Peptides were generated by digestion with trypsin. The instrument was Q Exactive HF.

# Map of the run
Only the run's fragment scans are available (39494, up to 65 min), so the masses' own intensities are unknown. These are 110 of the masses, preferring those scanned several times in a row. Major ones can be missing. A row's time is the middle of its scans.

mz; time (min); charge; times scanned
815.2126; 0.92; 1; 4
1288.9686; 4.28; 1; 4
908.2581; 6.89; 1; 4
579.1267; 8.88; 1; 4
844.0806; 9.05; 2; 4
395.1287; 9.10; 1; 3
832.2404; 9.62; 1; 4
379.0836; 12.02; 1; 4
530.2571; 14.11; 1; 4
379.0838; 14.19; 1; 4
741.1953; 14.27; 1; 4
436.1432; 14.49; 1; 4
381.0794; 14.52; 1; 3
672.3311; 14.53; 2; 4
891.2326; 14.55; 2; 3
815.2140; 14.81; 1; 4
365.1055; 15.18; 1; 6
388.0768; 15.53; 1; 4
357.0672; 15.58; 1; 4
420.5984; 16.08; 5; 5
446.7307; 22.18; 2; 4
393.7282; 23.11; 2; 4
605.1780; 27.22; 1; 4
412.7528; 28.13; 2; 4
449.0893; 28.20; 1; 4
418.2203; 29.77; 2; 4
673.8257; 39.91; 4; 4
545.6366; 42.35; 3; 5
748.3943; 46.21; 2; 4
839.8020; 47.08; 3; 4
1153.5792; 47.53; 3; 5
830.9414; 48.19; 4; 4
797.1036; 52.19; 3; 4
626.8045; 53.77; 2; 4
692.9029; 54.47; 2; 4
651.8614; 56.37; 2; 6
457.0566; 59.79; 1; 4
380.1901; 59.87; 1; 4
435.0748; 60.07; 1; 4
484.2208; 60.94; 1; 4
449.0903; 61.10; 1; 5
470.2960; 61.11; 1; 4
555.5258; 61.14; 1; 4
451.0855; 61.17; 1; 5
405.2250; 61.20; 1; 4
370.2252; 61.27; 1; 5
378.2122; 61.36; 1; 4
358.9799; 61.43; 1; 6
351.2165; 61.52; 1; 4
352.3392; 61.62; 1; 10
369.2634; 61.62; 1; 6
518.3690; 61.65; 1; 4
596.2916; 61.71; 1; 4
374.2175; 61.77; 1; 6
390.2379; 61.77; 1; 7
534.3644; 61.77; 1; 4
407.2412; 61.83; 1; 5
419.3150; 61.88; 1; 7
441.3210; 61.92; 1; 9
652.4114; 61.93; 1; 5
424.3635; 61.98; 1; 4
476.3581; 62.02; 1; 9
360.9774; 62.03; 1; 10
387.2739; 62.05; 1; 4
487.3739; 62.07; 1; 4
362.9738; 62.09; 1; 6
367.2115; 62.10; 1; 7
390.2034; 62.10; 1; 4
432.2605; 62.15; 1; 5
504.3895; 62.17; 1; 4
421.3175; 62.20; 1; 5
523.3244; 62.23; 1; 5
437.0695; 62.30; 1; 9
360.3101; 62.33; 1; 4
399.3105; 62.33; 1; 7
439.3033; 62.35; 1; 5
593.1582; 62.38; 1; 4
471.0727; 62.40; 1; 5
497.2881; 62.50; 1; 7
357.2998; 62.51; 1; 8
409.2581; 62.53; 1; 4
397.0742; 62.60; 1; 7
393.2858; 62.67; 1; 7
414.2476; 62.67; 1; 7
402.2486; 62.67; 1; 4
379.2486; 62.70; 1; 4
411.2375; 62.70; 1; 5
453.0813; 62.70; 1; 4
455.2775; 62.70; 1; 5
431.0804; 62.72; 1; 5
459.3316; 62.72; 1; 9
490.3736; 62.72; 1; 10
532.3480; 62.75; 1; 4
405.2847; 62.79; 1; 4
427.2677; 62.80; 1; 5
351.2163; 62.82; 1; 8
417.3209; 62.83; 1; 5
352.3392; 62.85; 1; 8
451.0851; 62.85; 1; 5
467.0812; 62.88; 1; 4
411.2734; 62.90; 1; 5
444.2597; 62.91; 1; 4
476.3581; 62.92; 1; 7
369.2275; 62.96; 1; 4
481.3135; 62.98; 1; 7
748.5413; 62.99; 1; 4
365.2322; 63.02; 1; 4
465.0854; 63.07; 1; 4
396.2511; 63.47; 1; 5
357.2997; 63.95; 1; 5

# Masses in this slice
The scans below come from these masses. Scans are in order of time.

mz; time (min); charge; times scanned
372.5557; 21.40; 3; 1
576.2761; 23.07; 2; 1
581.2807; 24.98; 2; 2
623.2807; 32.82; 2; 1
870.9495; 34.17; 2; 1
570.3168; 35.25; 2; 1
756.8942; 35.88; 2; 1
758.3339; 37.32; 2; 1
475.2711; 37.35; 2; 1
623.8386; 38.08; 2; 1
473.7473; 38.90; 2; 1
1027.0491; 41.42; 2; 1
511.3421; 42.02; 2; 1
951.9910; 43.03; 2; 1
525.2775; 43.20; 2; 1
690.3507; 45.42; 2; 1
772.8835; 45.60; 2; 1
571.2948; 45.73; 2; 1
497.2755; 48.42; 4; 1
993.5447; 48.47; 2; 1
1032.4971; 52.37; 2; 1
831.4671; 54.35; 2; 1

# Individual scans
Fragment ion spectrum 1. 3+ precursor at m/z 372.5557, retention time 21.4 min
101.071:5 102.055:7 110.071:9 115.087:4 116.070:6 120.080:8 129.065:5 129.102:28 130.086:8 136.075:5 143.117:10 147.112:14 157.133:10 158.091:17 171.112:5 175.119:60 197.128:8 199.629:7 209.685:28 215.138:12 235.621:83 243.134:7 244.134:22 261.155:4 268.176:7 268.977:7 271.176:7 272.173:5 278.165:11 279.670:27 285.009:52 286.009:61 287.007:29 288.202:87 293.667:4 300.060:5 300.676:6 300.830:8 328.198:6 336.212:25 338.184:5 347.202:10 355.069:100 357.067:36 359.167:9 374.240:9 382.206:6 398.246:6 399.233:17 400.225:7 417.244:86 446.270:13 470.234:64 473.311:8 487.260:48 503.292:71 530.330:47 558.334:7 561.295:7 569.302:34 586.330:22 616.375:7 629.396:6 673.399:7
Candidates, best first:
* KRSDVLEIR (prob. 0.99)
Ions assigned: 175.12: y1 | 288.20: y2 | 417.24: y3 | 530.33: y4 | 629.40: y5 | 487.26: b4 | 244.13: b4(2+) | 586.33: b5 | 293.67: b5(2+) | 158.09: y1-NH3 | 271.18: y2-NH3 | 399.23: y3-H2O | 268.18: b2-NH3 | 470.23: b4-NH3 | 235.62: b4-NH3(2+) | 569.30: b5-NH3 | 558.33: a5 | 215.14: internal-LE-CO | 243.13: internal-LE | 359.17: internal-RSD | 102.06: imm E

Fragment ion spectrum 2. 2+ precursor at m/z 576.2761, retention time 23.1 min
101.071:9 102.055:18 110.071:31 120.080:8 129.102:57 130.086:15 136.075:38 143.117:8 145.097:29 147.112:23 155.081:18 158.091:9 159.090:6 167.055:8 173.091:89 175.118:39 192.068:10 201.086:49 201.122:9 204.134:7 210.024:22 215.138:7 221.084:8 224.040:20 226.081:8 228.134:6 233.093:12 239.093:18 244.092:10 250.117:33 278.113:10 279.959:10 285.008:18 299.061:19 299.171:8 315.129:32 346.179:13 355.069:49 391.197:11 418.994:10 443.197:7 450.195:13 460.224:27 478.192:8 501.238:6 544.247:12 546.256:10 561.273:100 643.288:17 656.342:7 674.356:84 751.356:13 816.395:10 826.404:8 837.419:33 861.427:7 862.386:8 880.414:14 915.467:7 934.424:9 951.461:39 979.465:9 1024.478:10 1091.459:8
Candidates, best first:
* AENYLTNGNR (prob. 0.99)
Ions assigned: 175.12: y1 | 346.18: y3 | 460.22: y4 | 561.27: y5 | 674.36: y6 | 837.42: y7 | 951.46: y8 | 201.09: b2 | 315.13: b3 | 478.19: b4 | 158.09: y1-NH3 | 443.20: y4-NH3 | 544.25: y5-NH3 | 656.34: y6-H2O | 173.09: a2 | 450.20: a4 | 215.14: internal-LT | 226.08: internal-EN-H2O | 244.09: internal-EN | 250.12: internal-NY-CO | 278.11: internal-NY | 391.20: internal-NYL | 102.06: imm E | 136.08: imm Y

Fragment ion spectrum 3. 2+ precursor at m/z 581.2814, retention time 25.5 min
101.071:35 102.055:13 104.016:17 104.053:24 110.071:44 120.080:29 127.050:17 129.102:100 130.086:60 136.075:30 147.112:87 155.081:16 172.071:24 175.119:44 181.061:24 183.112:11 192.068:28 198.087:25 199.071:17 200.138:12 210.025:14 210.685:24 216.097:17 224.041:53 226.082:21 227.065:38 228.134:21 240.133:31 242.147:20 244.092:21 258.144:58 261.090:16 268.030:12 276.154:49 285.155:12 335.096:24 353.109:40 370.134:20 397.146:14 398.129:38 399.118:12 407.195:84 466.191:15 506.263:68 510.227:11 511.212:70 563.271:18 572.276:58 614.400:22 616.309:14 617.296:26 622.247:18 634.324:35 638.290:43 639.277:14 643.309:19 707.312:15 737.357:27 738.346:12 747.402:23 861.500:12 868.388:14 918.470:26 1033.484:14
Candidates, best first:
* QDGNLQVMEK (prob. 0.50)
* QDGNIQVMEK (prob. 0.50)
The sequence fits with Ile and with Leu.
Ions assigned for the leading candidate: 147.11: y1 | 276.15: y2 | 407.20: y3 | 506.26: y4 | 634.32: y5 | 747.40: y6 | 918.47: y8 | 244.09: b2 | 129.10: y1-H2O | 130.09: y1-NH3 | 258.14: y2-H2O | 616.31: y5-H2O | 617.30: y5-NH3 | 226.08: b2-H2O | 227.07: b2-NH3 | 397.15: b4-H2O | 398.13: b4-NH3 | 510.23: b5-H2O | 511.21: b5-NH3 | 638.29: b6-H2O | 639.28: b6-NH3 | 737.36: b7-H2O | 738.35: b7-NH3 | 868.39: b8-H2O | 101.07: a1 | 216.10: a2 | 572.28: p-H2O(2+) | 172.07: internal-GN | 200.14: internal-NL-CO | 228.13: internal-NL | 242.15: internal-LQ | 261.09: internal-ME | 285.16: internal-GNL | 102.06: imm E | 104.05: imm M

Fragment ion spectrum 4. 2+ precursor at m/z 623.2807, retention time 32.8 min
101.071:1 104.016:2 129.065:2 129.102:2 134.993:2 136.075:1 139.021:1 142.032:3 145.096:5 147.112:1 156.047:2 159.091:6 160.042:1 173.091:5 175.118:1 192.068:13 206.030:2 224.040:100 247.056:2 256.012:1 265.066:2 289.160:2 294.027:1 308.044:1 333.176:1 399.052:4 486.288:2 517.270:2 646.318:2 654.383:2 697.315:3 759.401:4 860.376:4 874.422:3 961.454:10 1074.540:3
Candidates, best first:
* AGAWYSYNGEK (prob. 0.90)
Ions assigned: 147.11: y1 | 333.18: y3 | 697.32: y6 | 860.38: y7 | 129.07: b2 | 129.10: y1-H2O | 101.07: a2 | 136.08: imm Y | 159.09: imm W

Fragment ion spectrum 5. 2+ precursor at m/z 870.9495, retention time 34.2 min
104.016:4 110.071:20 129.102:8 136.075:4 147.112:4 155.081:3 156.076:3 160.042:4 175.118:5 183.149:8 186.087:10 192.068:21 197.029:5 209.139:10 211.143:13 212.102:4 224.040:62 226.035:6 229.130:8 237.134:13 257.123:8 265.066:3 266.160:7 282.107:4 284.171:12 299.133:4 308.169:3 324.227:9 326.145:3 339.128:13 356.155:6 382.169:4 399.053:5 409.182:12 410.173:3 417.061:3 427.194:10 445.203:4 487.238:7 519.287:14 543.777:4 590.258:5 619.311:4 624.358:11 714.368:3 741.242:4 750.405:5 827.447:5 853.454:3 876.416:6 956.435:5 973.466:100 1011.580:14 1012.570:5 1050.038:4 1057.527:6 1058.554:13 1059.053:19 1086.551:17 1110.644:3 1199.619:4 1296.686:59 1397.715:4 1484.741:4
Candidates, best first:
* GAGASTPILPGGQDSSLGR (prob. 0.99)
Ions assigned: 175.12: y1 | 519.29: y5 | 876.42: y9 | 973.47: y10 | 487.24: y10(2+) | 1086.55: y11 | 543.78: y11(2+) | 1296.69: y13 | 186.09: b3 | 257.12: b4 | 445.20: b6 | 956.44: y10-NH3 | 326.15: b5-H2O | 427.19: b6-H2O | 750.41: b9-H2O | 229.13: a4 | 155.08: internal-PG | 183.15: internal-PI-CO | 211.14: internal-PI | 212.10: internal-PGG | 324.23: internal-PIL

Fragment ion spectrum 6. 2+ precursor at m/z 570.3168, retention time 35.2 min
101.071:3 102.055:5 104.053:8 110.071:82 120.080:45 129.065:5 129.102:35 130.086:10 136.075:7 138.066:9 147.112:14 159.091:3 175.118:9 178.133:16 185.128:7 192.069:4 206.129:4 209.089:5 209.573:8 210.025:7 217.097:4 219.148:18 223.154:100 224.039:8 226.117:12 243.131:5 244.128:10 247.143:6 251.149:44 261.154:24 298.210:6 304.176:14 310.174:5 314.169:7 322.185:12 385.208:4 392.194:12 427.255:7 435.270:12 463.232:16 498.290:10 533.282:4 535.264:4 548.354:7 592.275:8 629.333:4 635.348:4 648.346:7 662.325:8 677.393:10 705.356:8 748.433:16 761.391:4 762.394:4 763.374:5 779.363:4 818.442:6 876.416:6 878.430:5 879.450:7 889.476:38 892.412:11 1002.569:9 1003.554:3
Candidates, best first:
* HIALLEAMNK (prob. 0.99)
Ions assigned: 147.11: y1 | 261.15: y2 | 392.19: y3 | 463.23: y4 | 592.28: y5 | 705.36: y6 | 818.44: y7 | 889.48: y8 | 1002.57: y9 | 251.15: b2 | 322.19: b3 | 435.27: b4 | 548.35: b5 | 677.39: b6 | 748.43: b7 | 129.10: y1-H2O | 130.09: y1-NH3 | 244.13: y2-NH3 | 304.18: b3-H2O | 223.15: a2 | 185.13: internal-IA | 243.13: internal-LE | 298.21: internal-IAL | 314.17: internal-LEA | 427.26: internal-ALLE | 102.06: imm E | 104.05: imm M | 110.07: imm H

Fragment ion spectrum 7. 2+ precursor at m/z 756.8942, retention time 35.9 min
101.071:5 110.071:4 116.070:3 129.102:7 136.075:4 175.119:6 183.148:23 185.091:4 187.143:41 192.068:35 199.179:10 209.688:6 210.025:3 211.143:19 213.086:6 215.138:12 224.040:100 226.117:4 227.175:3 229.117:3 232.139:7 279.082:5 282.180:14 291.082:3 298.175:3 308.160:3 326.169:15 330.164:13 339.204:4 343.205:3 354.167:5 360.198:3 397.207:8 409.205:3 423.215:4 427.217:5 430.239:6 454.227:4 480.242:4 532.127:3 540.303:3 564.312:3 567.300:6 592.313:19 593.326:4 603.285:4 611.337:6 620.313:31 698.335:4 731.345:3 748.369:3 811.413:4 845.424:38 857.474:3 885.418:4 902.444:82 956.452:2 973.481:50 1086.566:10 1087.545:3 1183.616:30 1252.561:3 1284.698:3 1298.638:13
Candidates, best first:
* TIDPLAGPQPYQGR (prob. 0.99)
Ions assigned: 175.12: y1 | 232.14: y2 | 360.20: y3 | 620.31: y5 | 748.37: y6 | 845.42: y7 | 423.22: y7(2+) | 902.44: y8 | 973.48: y9 | 1086.57: y10 | 1183.62: y11 | 592.31: y11(2+) | 1298.64: y12 | 215.14: b2 | 330.16: b3 | 427.22: b4 | 540.30: b5 | 611.34: b6 | 603.29: y5-NH3 | 731.35: y6-NH3 | 885.42: y8-NH3 | 956.45: y9-NH3 | 409.21: b4-H2O | 593.33: b6-H2O | 187.14: a2 | 183.15: internal-PL-CO | 185.09: internal-DP-CO | 211.14: internal-PL | 213.09: internal-DP | 226.12: internal-PQ | 229.12: internal-ID | 282.18: internal-PLA | 326.17: internal-IDP | 339.20: internal-PLAG | 397.21: internal-DPLA | 564.31: internal-PLAGPQ | 101.07: imm Q | 136.08: imm Y

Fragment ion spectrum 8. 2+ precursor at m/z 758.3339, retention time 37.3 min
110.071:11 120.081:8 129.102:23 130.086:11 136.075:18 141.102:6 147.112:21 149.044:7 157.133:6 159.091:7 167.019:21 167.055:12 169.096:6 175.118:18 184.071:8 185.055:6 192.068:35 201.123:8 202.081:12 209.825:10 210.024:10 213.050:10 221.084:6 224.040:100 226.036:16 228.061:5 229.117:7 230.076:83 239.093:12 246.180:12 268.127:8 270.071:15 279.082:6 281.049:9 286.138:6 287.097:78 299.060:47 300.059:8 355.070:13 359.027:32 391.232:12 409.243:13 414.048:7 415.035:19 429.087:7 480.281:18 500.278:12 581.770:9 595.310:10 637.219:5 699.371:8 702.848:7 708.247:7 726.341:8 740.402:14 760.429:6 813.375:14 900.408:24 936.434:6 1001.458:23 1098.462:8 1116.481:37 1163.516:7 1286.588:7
Candidates, best first:
* NDGLDTSSMDAYVK (prob. 0.99)
Ions assigned: 147.11: y1 | 246.18: y2 | 409.24: y3 | 480.28: y4 | 595.31: y5 | 726.34: y6 | 813.38: y7 | 900.41: y8 | 1001.46: y9 | 1116.48: y10 | 1286.59: y12 | 230.08: b2 | 287.10: b3 | 129.10: y1-H2O | 130.09: y1-NH3 | 391.23: y3-H2O | 1098.46: y10-H2O | 213.05: b2-NH3 | 270.07: b3-NH3 | 202.08: a2 | 201.12: internal-LD-CO | 229.12: internal-LD | 286.14: internal-DGL | 136.08: imm Y

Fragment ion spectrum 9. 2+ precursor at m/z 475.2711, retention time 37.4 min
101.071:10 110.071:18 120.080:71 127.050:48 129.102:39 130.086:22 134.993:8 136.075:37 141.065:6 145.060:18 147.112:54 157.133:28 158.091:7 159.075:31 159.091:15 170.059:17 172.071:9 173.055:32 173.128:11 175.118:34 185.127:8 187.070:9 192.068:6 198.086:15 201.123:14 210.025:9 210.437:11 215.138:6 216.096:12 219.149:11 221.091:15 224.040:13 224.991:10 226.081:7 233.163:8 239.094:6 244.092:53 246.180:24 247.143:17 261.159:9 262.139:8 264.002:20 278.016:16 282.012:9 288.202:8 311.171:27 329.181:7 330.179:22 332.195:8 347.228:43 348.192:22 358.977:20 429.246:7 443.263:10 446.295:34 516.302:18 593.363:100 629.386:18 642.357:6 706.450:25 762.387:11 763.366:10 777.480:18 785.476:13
Candidates, best first:
* GDALFVTVK (prob. 0.99)
Ions assigned: 147.11: y1 | 246.18: y2 | 347.23: y3 | 446.30: y4 | 593.36: y5 | 706.45: y6 | 777.48: y7 | 173.06: b2 | 244.09: b3 | 129.10: y1-H2O | 130.09: y1-NH3 | 215.14: y4-NH3(2+) | 226.08: b3-H2O | 145.06: a2 | 216.10: a3 | 157.13: internal-AL-CO | 159.08: internal-DA-CO | 173.13: internal-VT-CO | 185.13: internal-AL | 187.07: internal-DA | 201.12: internal-VT | 219.15: internal-FV-CO | 233.16: internal-LF-CO | 247.14: internal-FV | 261.16: internal-LF | 330.18: internal-FVT-H2O | 332.20: internal-ALF | 348.19: internal-FVT | 120.08: imm F

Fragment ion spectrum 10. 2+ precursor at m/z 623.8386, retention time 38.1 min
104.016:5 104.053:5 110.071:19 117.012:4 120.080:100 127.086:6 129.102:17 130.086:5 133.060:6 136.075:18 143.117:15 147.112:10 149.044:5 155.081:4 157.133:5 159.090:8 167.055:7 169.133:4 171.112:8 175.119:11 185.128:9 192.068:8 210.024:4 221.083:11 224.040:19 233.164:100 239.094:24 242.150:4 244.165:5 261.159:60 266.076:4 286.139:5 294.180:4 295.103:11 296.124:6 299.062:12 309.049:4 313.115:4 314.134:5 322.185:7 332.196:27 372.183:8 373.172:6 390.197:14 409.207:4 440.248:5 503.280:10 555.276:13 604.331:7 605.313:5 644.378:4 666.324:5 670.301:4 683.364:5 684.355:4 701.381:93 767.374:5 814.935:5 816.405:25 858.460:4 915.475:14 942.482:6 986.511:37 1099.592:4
Candidates, best first:
* FLAVDPTLQDK (prob. 0.99)
Ions assigned: 147.11: y1 | 390.20: y3 | 503.28: y4 | 604.33: y5 | 701.38: y6 | 816.41: y7 | 915.48: y8 | 986.51: y9 | 1099.59: y10 | 261.16: b2 | 332.20: b3 | 129.10: y1-H2O | 130.09: y1-NH3 | 372.18: y3-H2O | 373.17: y3-NH3 | 683.36: y6-H2O | 684.36: y6-NH3 | 233.16: a2 | 143.12: internal-AV-CO | 157.13: internal-LA-CO | 171.11: internal-AV | 185.13: internal-LA | 242.15: internal-LQ | 286.14: internal-AVD | 296.12: internal-DPT-H2O | 314.13: internal-DPT | 440.25: internal-PTLQ | 555.28: internal-PTLQD | 120.08: imm F

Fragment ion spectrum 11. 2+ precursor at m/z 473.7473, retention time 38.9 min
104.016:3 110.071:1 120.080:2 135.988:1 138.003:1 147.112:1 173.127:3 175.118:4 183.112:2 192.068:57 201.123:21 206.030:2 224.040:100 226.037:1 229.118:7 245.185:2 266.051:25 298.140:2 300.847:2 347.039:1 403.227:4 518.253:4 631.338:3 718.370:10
Candidates, best first:
* DLSIDLDR (prob. 0.95)
Ions assigned: 175.12: y1 | 403.23: y3 | 518.25: y4 | 631.34: y5 | 718.37: y6 | 229.12: b2 | 298.14: b3-H2O | 201.12: a2

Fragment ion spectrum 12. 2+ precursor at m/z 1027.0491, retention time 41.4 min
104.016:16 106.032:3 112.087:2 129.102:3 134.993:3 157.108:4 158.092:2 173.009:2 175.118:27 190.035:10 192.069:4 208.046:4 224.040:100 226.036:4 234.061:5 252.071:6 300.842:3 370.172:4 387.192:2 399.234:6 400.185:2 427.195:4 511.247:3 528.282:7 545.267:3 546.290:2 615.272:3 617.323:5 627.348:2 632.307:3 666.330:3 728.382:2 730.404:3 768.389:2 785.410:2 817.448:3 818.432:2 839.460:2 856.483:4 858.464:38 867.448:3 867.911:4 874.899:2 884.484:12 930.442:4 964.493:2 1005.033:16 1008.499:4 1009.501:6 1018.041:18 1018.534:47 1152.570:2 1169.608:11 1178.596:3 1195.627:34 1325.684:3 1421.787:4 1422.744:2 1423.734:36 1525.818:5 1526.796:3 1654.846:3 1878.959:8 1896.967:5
Candidates, best first:
* RIEEVTGVPVDIISTGPDR (prob. 0.99)
Ions assigned: 175.12: y1 | 387.19: y3 | 545.27: y5 | 632.31: y6 | 858.46: y8 | 1169.61: y11 | 1325.68: y13 | 1525.82: y15 | 1654.85: y16 | 1896.97: y18 | 399.23: b3 | 528.28: b4 | 627.35: b5 | 728.38: b6 | 785.41: b7 | 884.48: b8 | 1195.63: b11 | 1421.79: b13 | 1878.96: b18 | 157.11: y1-H2O | 158.09: y1-NH3 | 370.17: y3-NH3 | 427.20: y4-NH3 | 615.27: y6-NH3 | 1152.57: y11-NH3 | 511.25: b4-NH3 | 768.39: b7-NH3 | 867.45: b8-NH3 | 964.49: b9-NH3 | 1178.60: b11-NH3 | 856.48: a8 | 1018.04: p-H2O(2+) | 1018.53: p-NH3(2+) | 112.09: imm R-NH3

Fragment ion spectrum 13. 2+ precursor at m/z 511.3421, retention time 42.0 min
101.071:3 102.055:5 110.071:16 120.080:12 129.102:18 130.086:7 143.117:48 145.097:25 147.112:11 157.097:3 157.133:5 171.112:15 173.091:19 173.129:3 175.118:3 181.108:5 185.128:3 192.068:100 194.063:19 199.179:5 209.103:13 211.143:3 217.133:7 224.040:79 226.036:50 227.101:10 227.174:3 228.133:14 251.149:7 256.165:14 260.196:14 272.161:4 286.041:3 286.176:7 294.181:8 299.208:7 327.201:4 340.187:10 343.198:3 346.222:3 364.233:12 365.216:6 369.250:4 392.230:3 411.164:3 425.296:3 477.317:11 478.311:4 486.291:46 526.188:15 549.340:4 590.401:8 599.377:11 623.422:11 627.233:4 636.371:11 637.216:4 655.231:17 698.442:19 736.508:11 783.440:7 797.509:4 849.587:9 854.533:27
Candidates, best first:
* TALLIHLLK (prob. 0.98)
Ions assigned: 147.11: y1 | 260.20: y2 | 623.42: y5 | 736.51: y6 | 849.59: y7 | 425.30: y7(2+) | 173.09: b2 | 286.18: b3 | 129.10: y1-H2O | 130.09: y1-NH3 | 145.10: a2 | 110.07: imm H

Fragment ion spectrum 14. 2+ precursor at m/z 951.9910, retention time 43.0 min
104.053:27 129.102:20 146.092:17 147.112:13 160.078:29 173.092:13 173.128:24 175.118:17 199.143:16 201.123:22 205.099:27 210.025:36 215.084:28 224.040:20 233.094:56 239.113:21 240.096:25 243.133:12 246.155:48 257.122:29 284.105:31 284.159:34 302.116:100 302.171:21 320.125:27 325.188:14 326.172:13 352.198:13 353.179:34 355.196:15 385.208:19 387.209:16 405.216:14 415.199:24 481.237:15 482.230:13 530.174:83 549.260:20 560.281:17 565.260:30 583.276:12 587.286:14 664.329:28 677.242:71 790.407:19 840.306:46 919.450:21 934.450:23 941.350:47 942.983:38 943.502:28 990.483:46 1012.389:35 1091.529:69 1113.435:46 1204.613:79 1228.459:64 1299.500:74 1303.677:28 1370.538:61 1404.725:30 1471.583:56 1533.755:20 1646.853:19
Candidates, best first:
* QQLETVLTAEQITSDAR (prob. 0.99)
Ions assigned: 175.12: y1 | 246.16: y2 | 549.26: y5 | 790.41: y7 | 919.45: y8 | 990.48: y9 | 1091.53: y10 | 1204.61: y11 | 1303.68: y12 | 1404.73: y13 | 1533.76: y14 | 1646.85: y15 | 257.12: b2 | 239.11: b2-H2O | 240.10: b2-NH3 | 352.20: b3-H2O | 353.18: b3-NH3 | 481.24: b4-H2O | 583.28: b5-NH3 | 942.98: p-H2O(2+) | 284.16: internal-ITS-H2O | 302.17: internal-ITS

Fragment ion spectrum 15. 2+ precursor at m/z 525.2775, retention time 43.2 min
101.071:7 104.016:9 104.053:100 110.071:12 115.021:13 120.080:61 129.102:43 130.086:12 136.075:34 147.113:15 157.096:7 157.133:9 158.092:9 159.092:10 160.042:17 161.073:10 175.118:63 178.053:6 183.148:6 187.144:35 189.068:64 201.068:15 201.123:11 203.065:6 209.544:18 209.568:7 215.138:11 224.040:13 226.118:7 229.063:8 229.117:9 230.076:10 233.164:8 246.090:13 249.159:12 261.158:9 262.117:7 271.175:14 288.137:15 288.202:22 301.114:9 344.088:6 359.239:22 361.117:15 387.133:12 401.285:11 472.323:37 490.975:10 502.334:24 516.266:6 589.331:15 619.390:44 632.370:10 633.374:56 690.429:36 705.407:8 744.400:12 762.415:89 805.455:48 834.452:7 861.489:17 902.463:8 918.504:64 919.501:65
Candidates, best first:
* MGVEMTLLR (prob. 0.99)
Ions assigned: 175.12: y1 | 288.20: y2 | 401.29: y3 | 502.33: y4 | 633.37: y5 | 762.42: y6 | 861.49: y7 | 918.50: y8 | 189.07: b2 | 288.14: b3 | 158.09: y1-NH3 | 271.18: y2-NH3 | 744.40: y6-H2O | 161.07: a2 | 516.27: p-H2O(2+) | 129.10: internal-GV-CO | 157.10: internal-GV | 187.14: internal-TL-CO | 201.12: internal-VE-CO | 215.14: internal-TL | 229.12: internal-VE | 104.05: imm M | 919.50: y8 isotope

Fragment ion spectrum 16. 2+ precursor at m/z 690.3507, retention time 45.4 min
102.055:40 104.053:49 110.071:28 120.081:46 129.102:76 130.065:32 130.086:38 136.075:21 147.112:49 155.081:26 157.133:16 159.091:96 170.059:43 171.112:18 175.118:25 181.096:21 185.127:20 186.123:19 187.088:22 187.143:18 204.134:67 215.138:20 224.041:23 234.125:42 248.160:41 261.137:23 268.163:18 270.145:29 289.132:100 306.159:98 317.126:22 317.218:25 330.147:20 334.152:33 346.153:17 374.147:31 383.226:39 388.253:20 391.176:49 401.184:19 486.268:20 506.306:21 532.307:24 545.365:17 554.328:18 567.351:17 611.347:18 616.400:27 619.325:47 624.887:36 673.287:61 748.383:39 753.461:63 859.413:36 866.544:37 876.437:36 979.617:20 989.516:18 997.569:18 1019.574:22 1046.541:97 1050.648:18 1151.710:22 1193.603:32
Candidates, best first:
* WFGLQESGSALGK (prob. 0.99)
Ions assigned: 147.11: y1 | 204.13: y2 | 317.22: y3 | 388.25: y4 | 532.31: y6 | 748.38: y8 | 876.44: y9 | 989.52: y10 | 1046.54: y11 | 1193.60: y12 | 334.15: b2 | 391.18: b3 | 129.10: y1-H2O | 130.09: y1-NH3 | 186.12: y2-H2O | 859.41: y9-NH3 | 306.16: a2 | 102.06: imm E | 120.08: imm F | 159.09: imm W
Probable co-eluting peptide: MPTALIHALALTK/2 at m/z 690.41, with 248.16: y2 | 330.15: b3 | 401.18: b4 | 545.37: y5 | 616.40: y6 | 753.46: y7 | 866.54: y8 | 1151.71: y11

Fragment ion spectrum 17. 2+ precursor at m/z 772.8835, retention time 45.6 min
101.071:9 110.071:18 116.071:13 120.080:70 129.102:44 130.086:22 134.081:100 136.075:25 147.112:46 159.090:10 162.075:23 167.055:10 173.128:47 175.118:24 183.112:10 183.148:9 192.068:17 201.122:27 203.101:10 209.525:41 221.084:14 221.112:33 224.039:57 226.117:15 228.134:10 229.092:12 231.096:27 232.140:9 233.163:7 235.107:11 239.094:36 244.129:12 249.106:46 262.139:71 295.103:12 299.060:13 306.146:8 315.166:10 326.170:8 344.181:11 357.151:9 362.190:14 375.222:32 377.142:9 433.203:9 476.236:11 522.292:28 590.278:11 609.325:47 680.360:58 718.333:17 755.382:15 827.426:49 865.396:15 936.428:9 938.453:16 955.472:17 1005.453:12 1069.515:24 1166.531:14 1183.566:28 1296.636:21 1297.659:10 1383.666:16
Candidates, best first: no confident match

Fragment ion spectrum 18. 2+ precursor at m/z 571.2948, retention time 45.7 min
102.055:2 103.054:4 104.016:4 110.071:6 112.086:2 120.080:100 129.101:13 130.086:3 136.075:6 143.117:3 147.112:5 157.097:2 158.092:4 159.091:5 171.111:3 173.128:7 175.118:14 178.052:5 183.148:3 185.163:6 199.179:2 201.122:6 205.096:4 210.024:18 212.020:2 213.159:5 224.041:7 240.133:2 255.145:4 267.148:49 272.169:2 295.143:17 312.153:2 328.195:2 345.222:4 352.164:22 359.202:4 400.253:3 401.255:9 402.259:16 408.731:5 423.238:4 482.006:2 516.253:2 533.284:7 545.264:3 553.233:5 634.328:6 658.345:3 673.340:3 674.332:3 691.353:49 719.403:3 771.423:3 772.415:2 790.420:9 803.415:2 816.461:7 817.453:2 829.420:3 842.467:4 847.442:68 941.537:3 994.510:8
Candidates, best first:
* FFGVGTGMGLR (prob. 0.99)
Ions assigned: 175.12: y1 | 345.22: y3 | 533.28: y5 | 267.15: y5(2+) | 634.33: y6 | 691.35: y7 | 790.42: y8 | 847.44: y9 | 994.51: y10 | 295.14: b2 | 352.16: b3 | 158.09: y1-NH3 | 328.20: y3-NH3 | 516.25: y5-NH3 | 673.34: y7-H2O | 674.33: y7-NH3 | 772.42: y8-H2O | 129.10: internal-GV-CO | 143.12: internal-GL-CO | 157.10: internal-GV | 171.11: internal-GL | 205.10: internal-FG | 112.09: imm R-NH3 | 120.08: imm F
Probable co-eluting peptide: SIVALLADSPR/2 at m/z 571.33, with 201.12: b2 | 272.17: y2 | 359.20: y3 | 545.26: y5 | 658.35: y6 | 842.47: y8 | 941.54: y9

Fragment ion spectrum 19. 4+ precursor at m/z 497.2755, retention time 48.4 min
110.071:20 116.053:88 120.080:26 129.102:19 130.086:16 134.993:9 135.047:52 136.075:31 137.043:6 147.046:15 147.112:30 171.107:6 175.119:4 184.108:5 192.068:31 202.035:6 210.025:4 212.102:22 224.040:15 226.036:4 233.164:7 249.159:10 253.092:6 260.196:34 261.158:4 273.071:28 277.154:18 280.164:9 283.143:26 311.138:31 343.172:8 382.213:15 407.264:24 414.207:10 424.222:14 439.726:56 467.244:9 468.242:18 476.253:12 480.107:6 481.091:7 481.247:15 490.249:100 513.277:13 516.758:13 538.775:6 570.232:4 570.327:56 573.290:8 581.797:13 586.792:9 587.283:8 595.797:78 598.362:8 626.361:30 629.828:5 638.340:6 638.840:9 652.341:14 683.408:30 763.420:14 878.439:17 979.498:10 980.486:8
Candidates, best first:
* RADAVLHDTPNILYFIK (prob. 0.99)
Ions assigned: 147.11: y1 | 260.20: y2 | 407.26: y3 | 570.33: y4 | 683.41: y5 | 343.17: b3 | 414.21: b4 | 513.28: b5 | 626.36: b6 | 763.42: b7 | 382.21: b7(2+) | 878.44: b8 | 439.73: b8(2+) | 979.50: b9 | 490.25: b9(2+) | 538.78: b10(2+) | 595.80: b11(2+) | 652.34: b12(2+) | 129.10: y1-H2O | 130.09: y1-NH3 | 277.15: y4-NH3(2+) | 481.25: b9-H2O(2+) | 586.79: b11-H2O(2+) | 587.28: b11-NH3(2+) | 598.36: a6 | 184.11: internal-PN-CO | 212.10: internal-PN | 233.16: internal-FI-CO | 253.09: internal-HD | 261.16: internal-FI | 283.14: internal-YF-CO | 311.14: internal-YF | 424.22: internal-LYF | 110.07: imm H | 120.08: imm F | 136.08: imm Y

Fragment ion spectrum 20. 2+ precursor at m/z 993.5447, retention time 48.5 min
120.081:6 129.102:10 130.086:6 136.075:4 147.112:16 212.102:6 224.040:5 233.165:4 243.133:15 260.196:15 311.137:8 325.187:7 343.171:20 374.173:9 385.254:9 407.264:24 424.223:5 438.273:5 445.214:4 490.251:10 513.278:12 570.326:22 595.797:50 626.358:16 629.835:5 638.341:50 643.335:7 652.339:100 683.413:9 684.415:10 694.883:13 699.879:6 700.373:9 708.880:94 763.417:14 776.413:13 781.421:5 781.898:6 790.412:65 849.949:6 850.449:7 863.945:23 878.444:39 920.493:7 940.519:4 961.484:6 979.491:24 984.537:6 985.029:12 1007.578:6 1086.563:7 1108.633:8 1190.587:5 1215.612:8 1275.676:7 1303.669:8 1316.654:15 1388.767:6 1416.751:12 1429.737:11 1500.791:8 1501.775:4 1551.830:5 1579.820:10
Same neutral mass as scan 19, at another charge and at about the same time. Recurring here: that scan's b9(2+), b11(2+), b12(2+), y1, y2, y3, y4 and y5.
Candidates, best first:
* RADAVLHDTPNILYFIK (prob. 0.99)
Ions assigned: 147.11: y1 | 260.20: y2 | 407.26: y3 | 570.33: y4 | 683.41: y5 | 1108.63: y9 | 343.17: b3 | 513.28: b5 | 626.36: b6 | 763.42: b7 | 878.44: b8 | 979.49: b9 | 490.25: b9(2+) | 1190.59: b11 | 595.80: b11(2+) | 1303.67: b12 | 652.34: b12(2+) | 1416.75: b13 | 708.88: b13(2+) | 1579.82: b14 | 790.41: b14(2+) | 863.95: b15(2+) | 920.49: b16(2+) | 129.10: y1-H2O | 130.09: y1-NH3 | 961.48: b9-H2O | 643.34: b12-H2O(2+) | 699.88: b13-H2O(2+) | 700.37: b13-NH3(2+) | 781.90: b14-NH3(2+) | 850.45: a8 | 1275.68: a12 | 1388.77: a13 | 1551.83: a14 | 984.54: p-H2O(2+) | 985.03: p-NH3(2+) | 212.10: internal-PN | 311.14: internal-YF | 325.19: internal-PNI | 424.22: internal-LYF | 120.08: imm F | 136.08: imm Y
Probable co-eluting peptide: LEMLALTETWDNGKPIR/2 at m/z 994.02, with 243.13: b2 | 374.17: b3 | 385.25: y3 | 684.42: y6 | 1086.56: y9 | 1215.61: y10 | 1316.65: y11 | 1429.74: y12

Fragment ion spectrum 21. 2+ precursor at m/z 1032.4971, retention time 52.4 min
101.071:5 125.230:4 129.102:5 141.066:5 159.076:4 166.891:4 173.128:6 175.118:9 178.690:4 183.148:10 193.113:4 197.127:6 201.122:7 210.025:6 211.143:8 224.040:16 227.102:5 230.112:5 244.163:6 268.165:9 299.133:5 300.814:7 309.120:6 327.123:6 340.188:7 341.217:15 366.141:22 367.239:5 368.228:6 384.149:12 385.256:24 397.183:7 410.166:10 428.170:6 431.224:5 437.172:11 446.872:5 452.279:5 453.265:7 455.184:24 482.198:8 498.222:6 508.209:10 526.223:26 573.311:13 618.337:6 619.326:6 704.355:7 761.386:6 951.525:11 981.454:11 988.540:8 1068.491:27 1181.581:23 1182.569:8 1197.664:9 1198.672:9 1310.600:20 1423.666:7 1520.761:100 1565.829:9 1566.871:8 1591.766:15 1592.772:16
Candidates, best first:
* EGGTGAAPLELSNYMGMPLR (prob. 0.99)
Ions assigned: 175.12: y1 | 385.26: y3 | 573.31: y5 | 704.36: y6 | 981.45: y8 | 1068.49: y9 | 1181.58: y10 | 1310.60: y11 | 1520.76: y13 | 1591.77: y14 | 368.23: y3-NH3 | 384.15: b5-H2O | 455.18: b6-H2O | 526.22: b7-H2O | 159.08: a2 | 173.13: internal-LS-CO | 183.15: internal-PL-CO | 201.12: internal-LS | 211.14: internal-PL | 230.11: internal-TGA | 340.19: internal-PLE | 453.27: internal-PLEL | 1592.77: y14 isotope

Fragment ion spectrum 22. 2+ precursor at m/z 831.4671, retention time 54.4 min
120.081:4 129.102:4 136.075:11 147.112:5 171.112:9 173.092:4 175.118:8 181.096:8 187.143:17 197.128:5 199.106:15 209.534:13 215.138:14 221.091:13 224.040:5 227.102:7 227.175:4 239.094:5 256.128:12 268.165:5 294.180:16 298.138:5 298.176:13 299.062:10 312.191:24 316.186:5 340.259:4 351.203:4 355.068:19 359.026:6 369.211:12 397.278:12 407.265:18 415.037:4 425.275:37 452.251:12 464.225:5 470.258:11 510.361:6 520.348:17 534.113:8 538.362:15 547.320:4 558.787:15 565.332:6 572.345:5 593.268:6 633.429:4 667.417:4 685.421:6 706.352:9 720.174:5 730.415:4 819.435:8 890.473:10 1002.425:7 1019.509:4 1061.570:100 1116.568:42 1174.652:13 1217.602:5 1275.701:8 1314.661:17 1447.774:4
Candidates, best first:
* TLTATLPAYLNALSGR (prob. 0.90)
Ions assigned: 175.12: y1 | 730.42: y7 | 1061.57: y10 | 1174.65: y11 | 1275.70: y12 | 1447.77: y14 | 215.14: b2 | 316.19: b3 | 197.13: b2-H2O | 298.18: b3-H2O | 369.21: b4-H2O | 470.26: b5-H2O | 187.14: a2 | 294.18: internal-TLP-H2O | 312.19: internal-TLP | 136.08: imm Y

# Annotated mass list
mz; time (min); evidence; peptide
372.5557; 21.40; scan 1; KRSDVLEIR
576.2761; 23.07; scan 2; AENYLTNGNR
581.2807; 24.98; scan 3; QDGNLQVMEK (I or L uncertain)
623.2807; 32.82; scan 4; AGAWYSYNGEK
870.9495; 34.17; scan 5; GAGASTPILPGGQDSSLGR
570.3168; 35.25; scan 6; HIALLEAMNK
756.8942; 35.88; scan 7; TIDPLAGPQPYQGR
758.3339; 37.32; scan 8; NDGLDTSSMDAYVK
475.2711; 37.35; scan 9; GDALFVTVK
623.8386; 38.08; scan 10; FLAVDPTLQDK
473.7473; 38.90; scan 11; DLSIDLDR
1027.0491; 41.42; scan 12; RIEEVTGVPVDIISTGPDR
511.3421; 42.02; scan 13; TALLIHLLK
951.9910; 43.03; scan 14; QQLETVLTAEQITSDAR
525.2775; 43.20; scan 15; MGVEMTLLR
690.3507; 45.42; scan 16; WFGLQESGSALGK
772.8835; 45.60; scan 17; no label
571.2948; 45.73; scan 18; FFGVGTGMGLR
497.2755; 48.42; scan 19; RADAVLHDTPNILYFIK
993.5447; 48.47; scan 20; RADAVLHDTPNILYFIK
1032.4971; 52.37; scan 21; EGGTGAAPLELSNYMGMPLR
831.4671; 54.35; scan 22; TLTATLPAYLNALSGR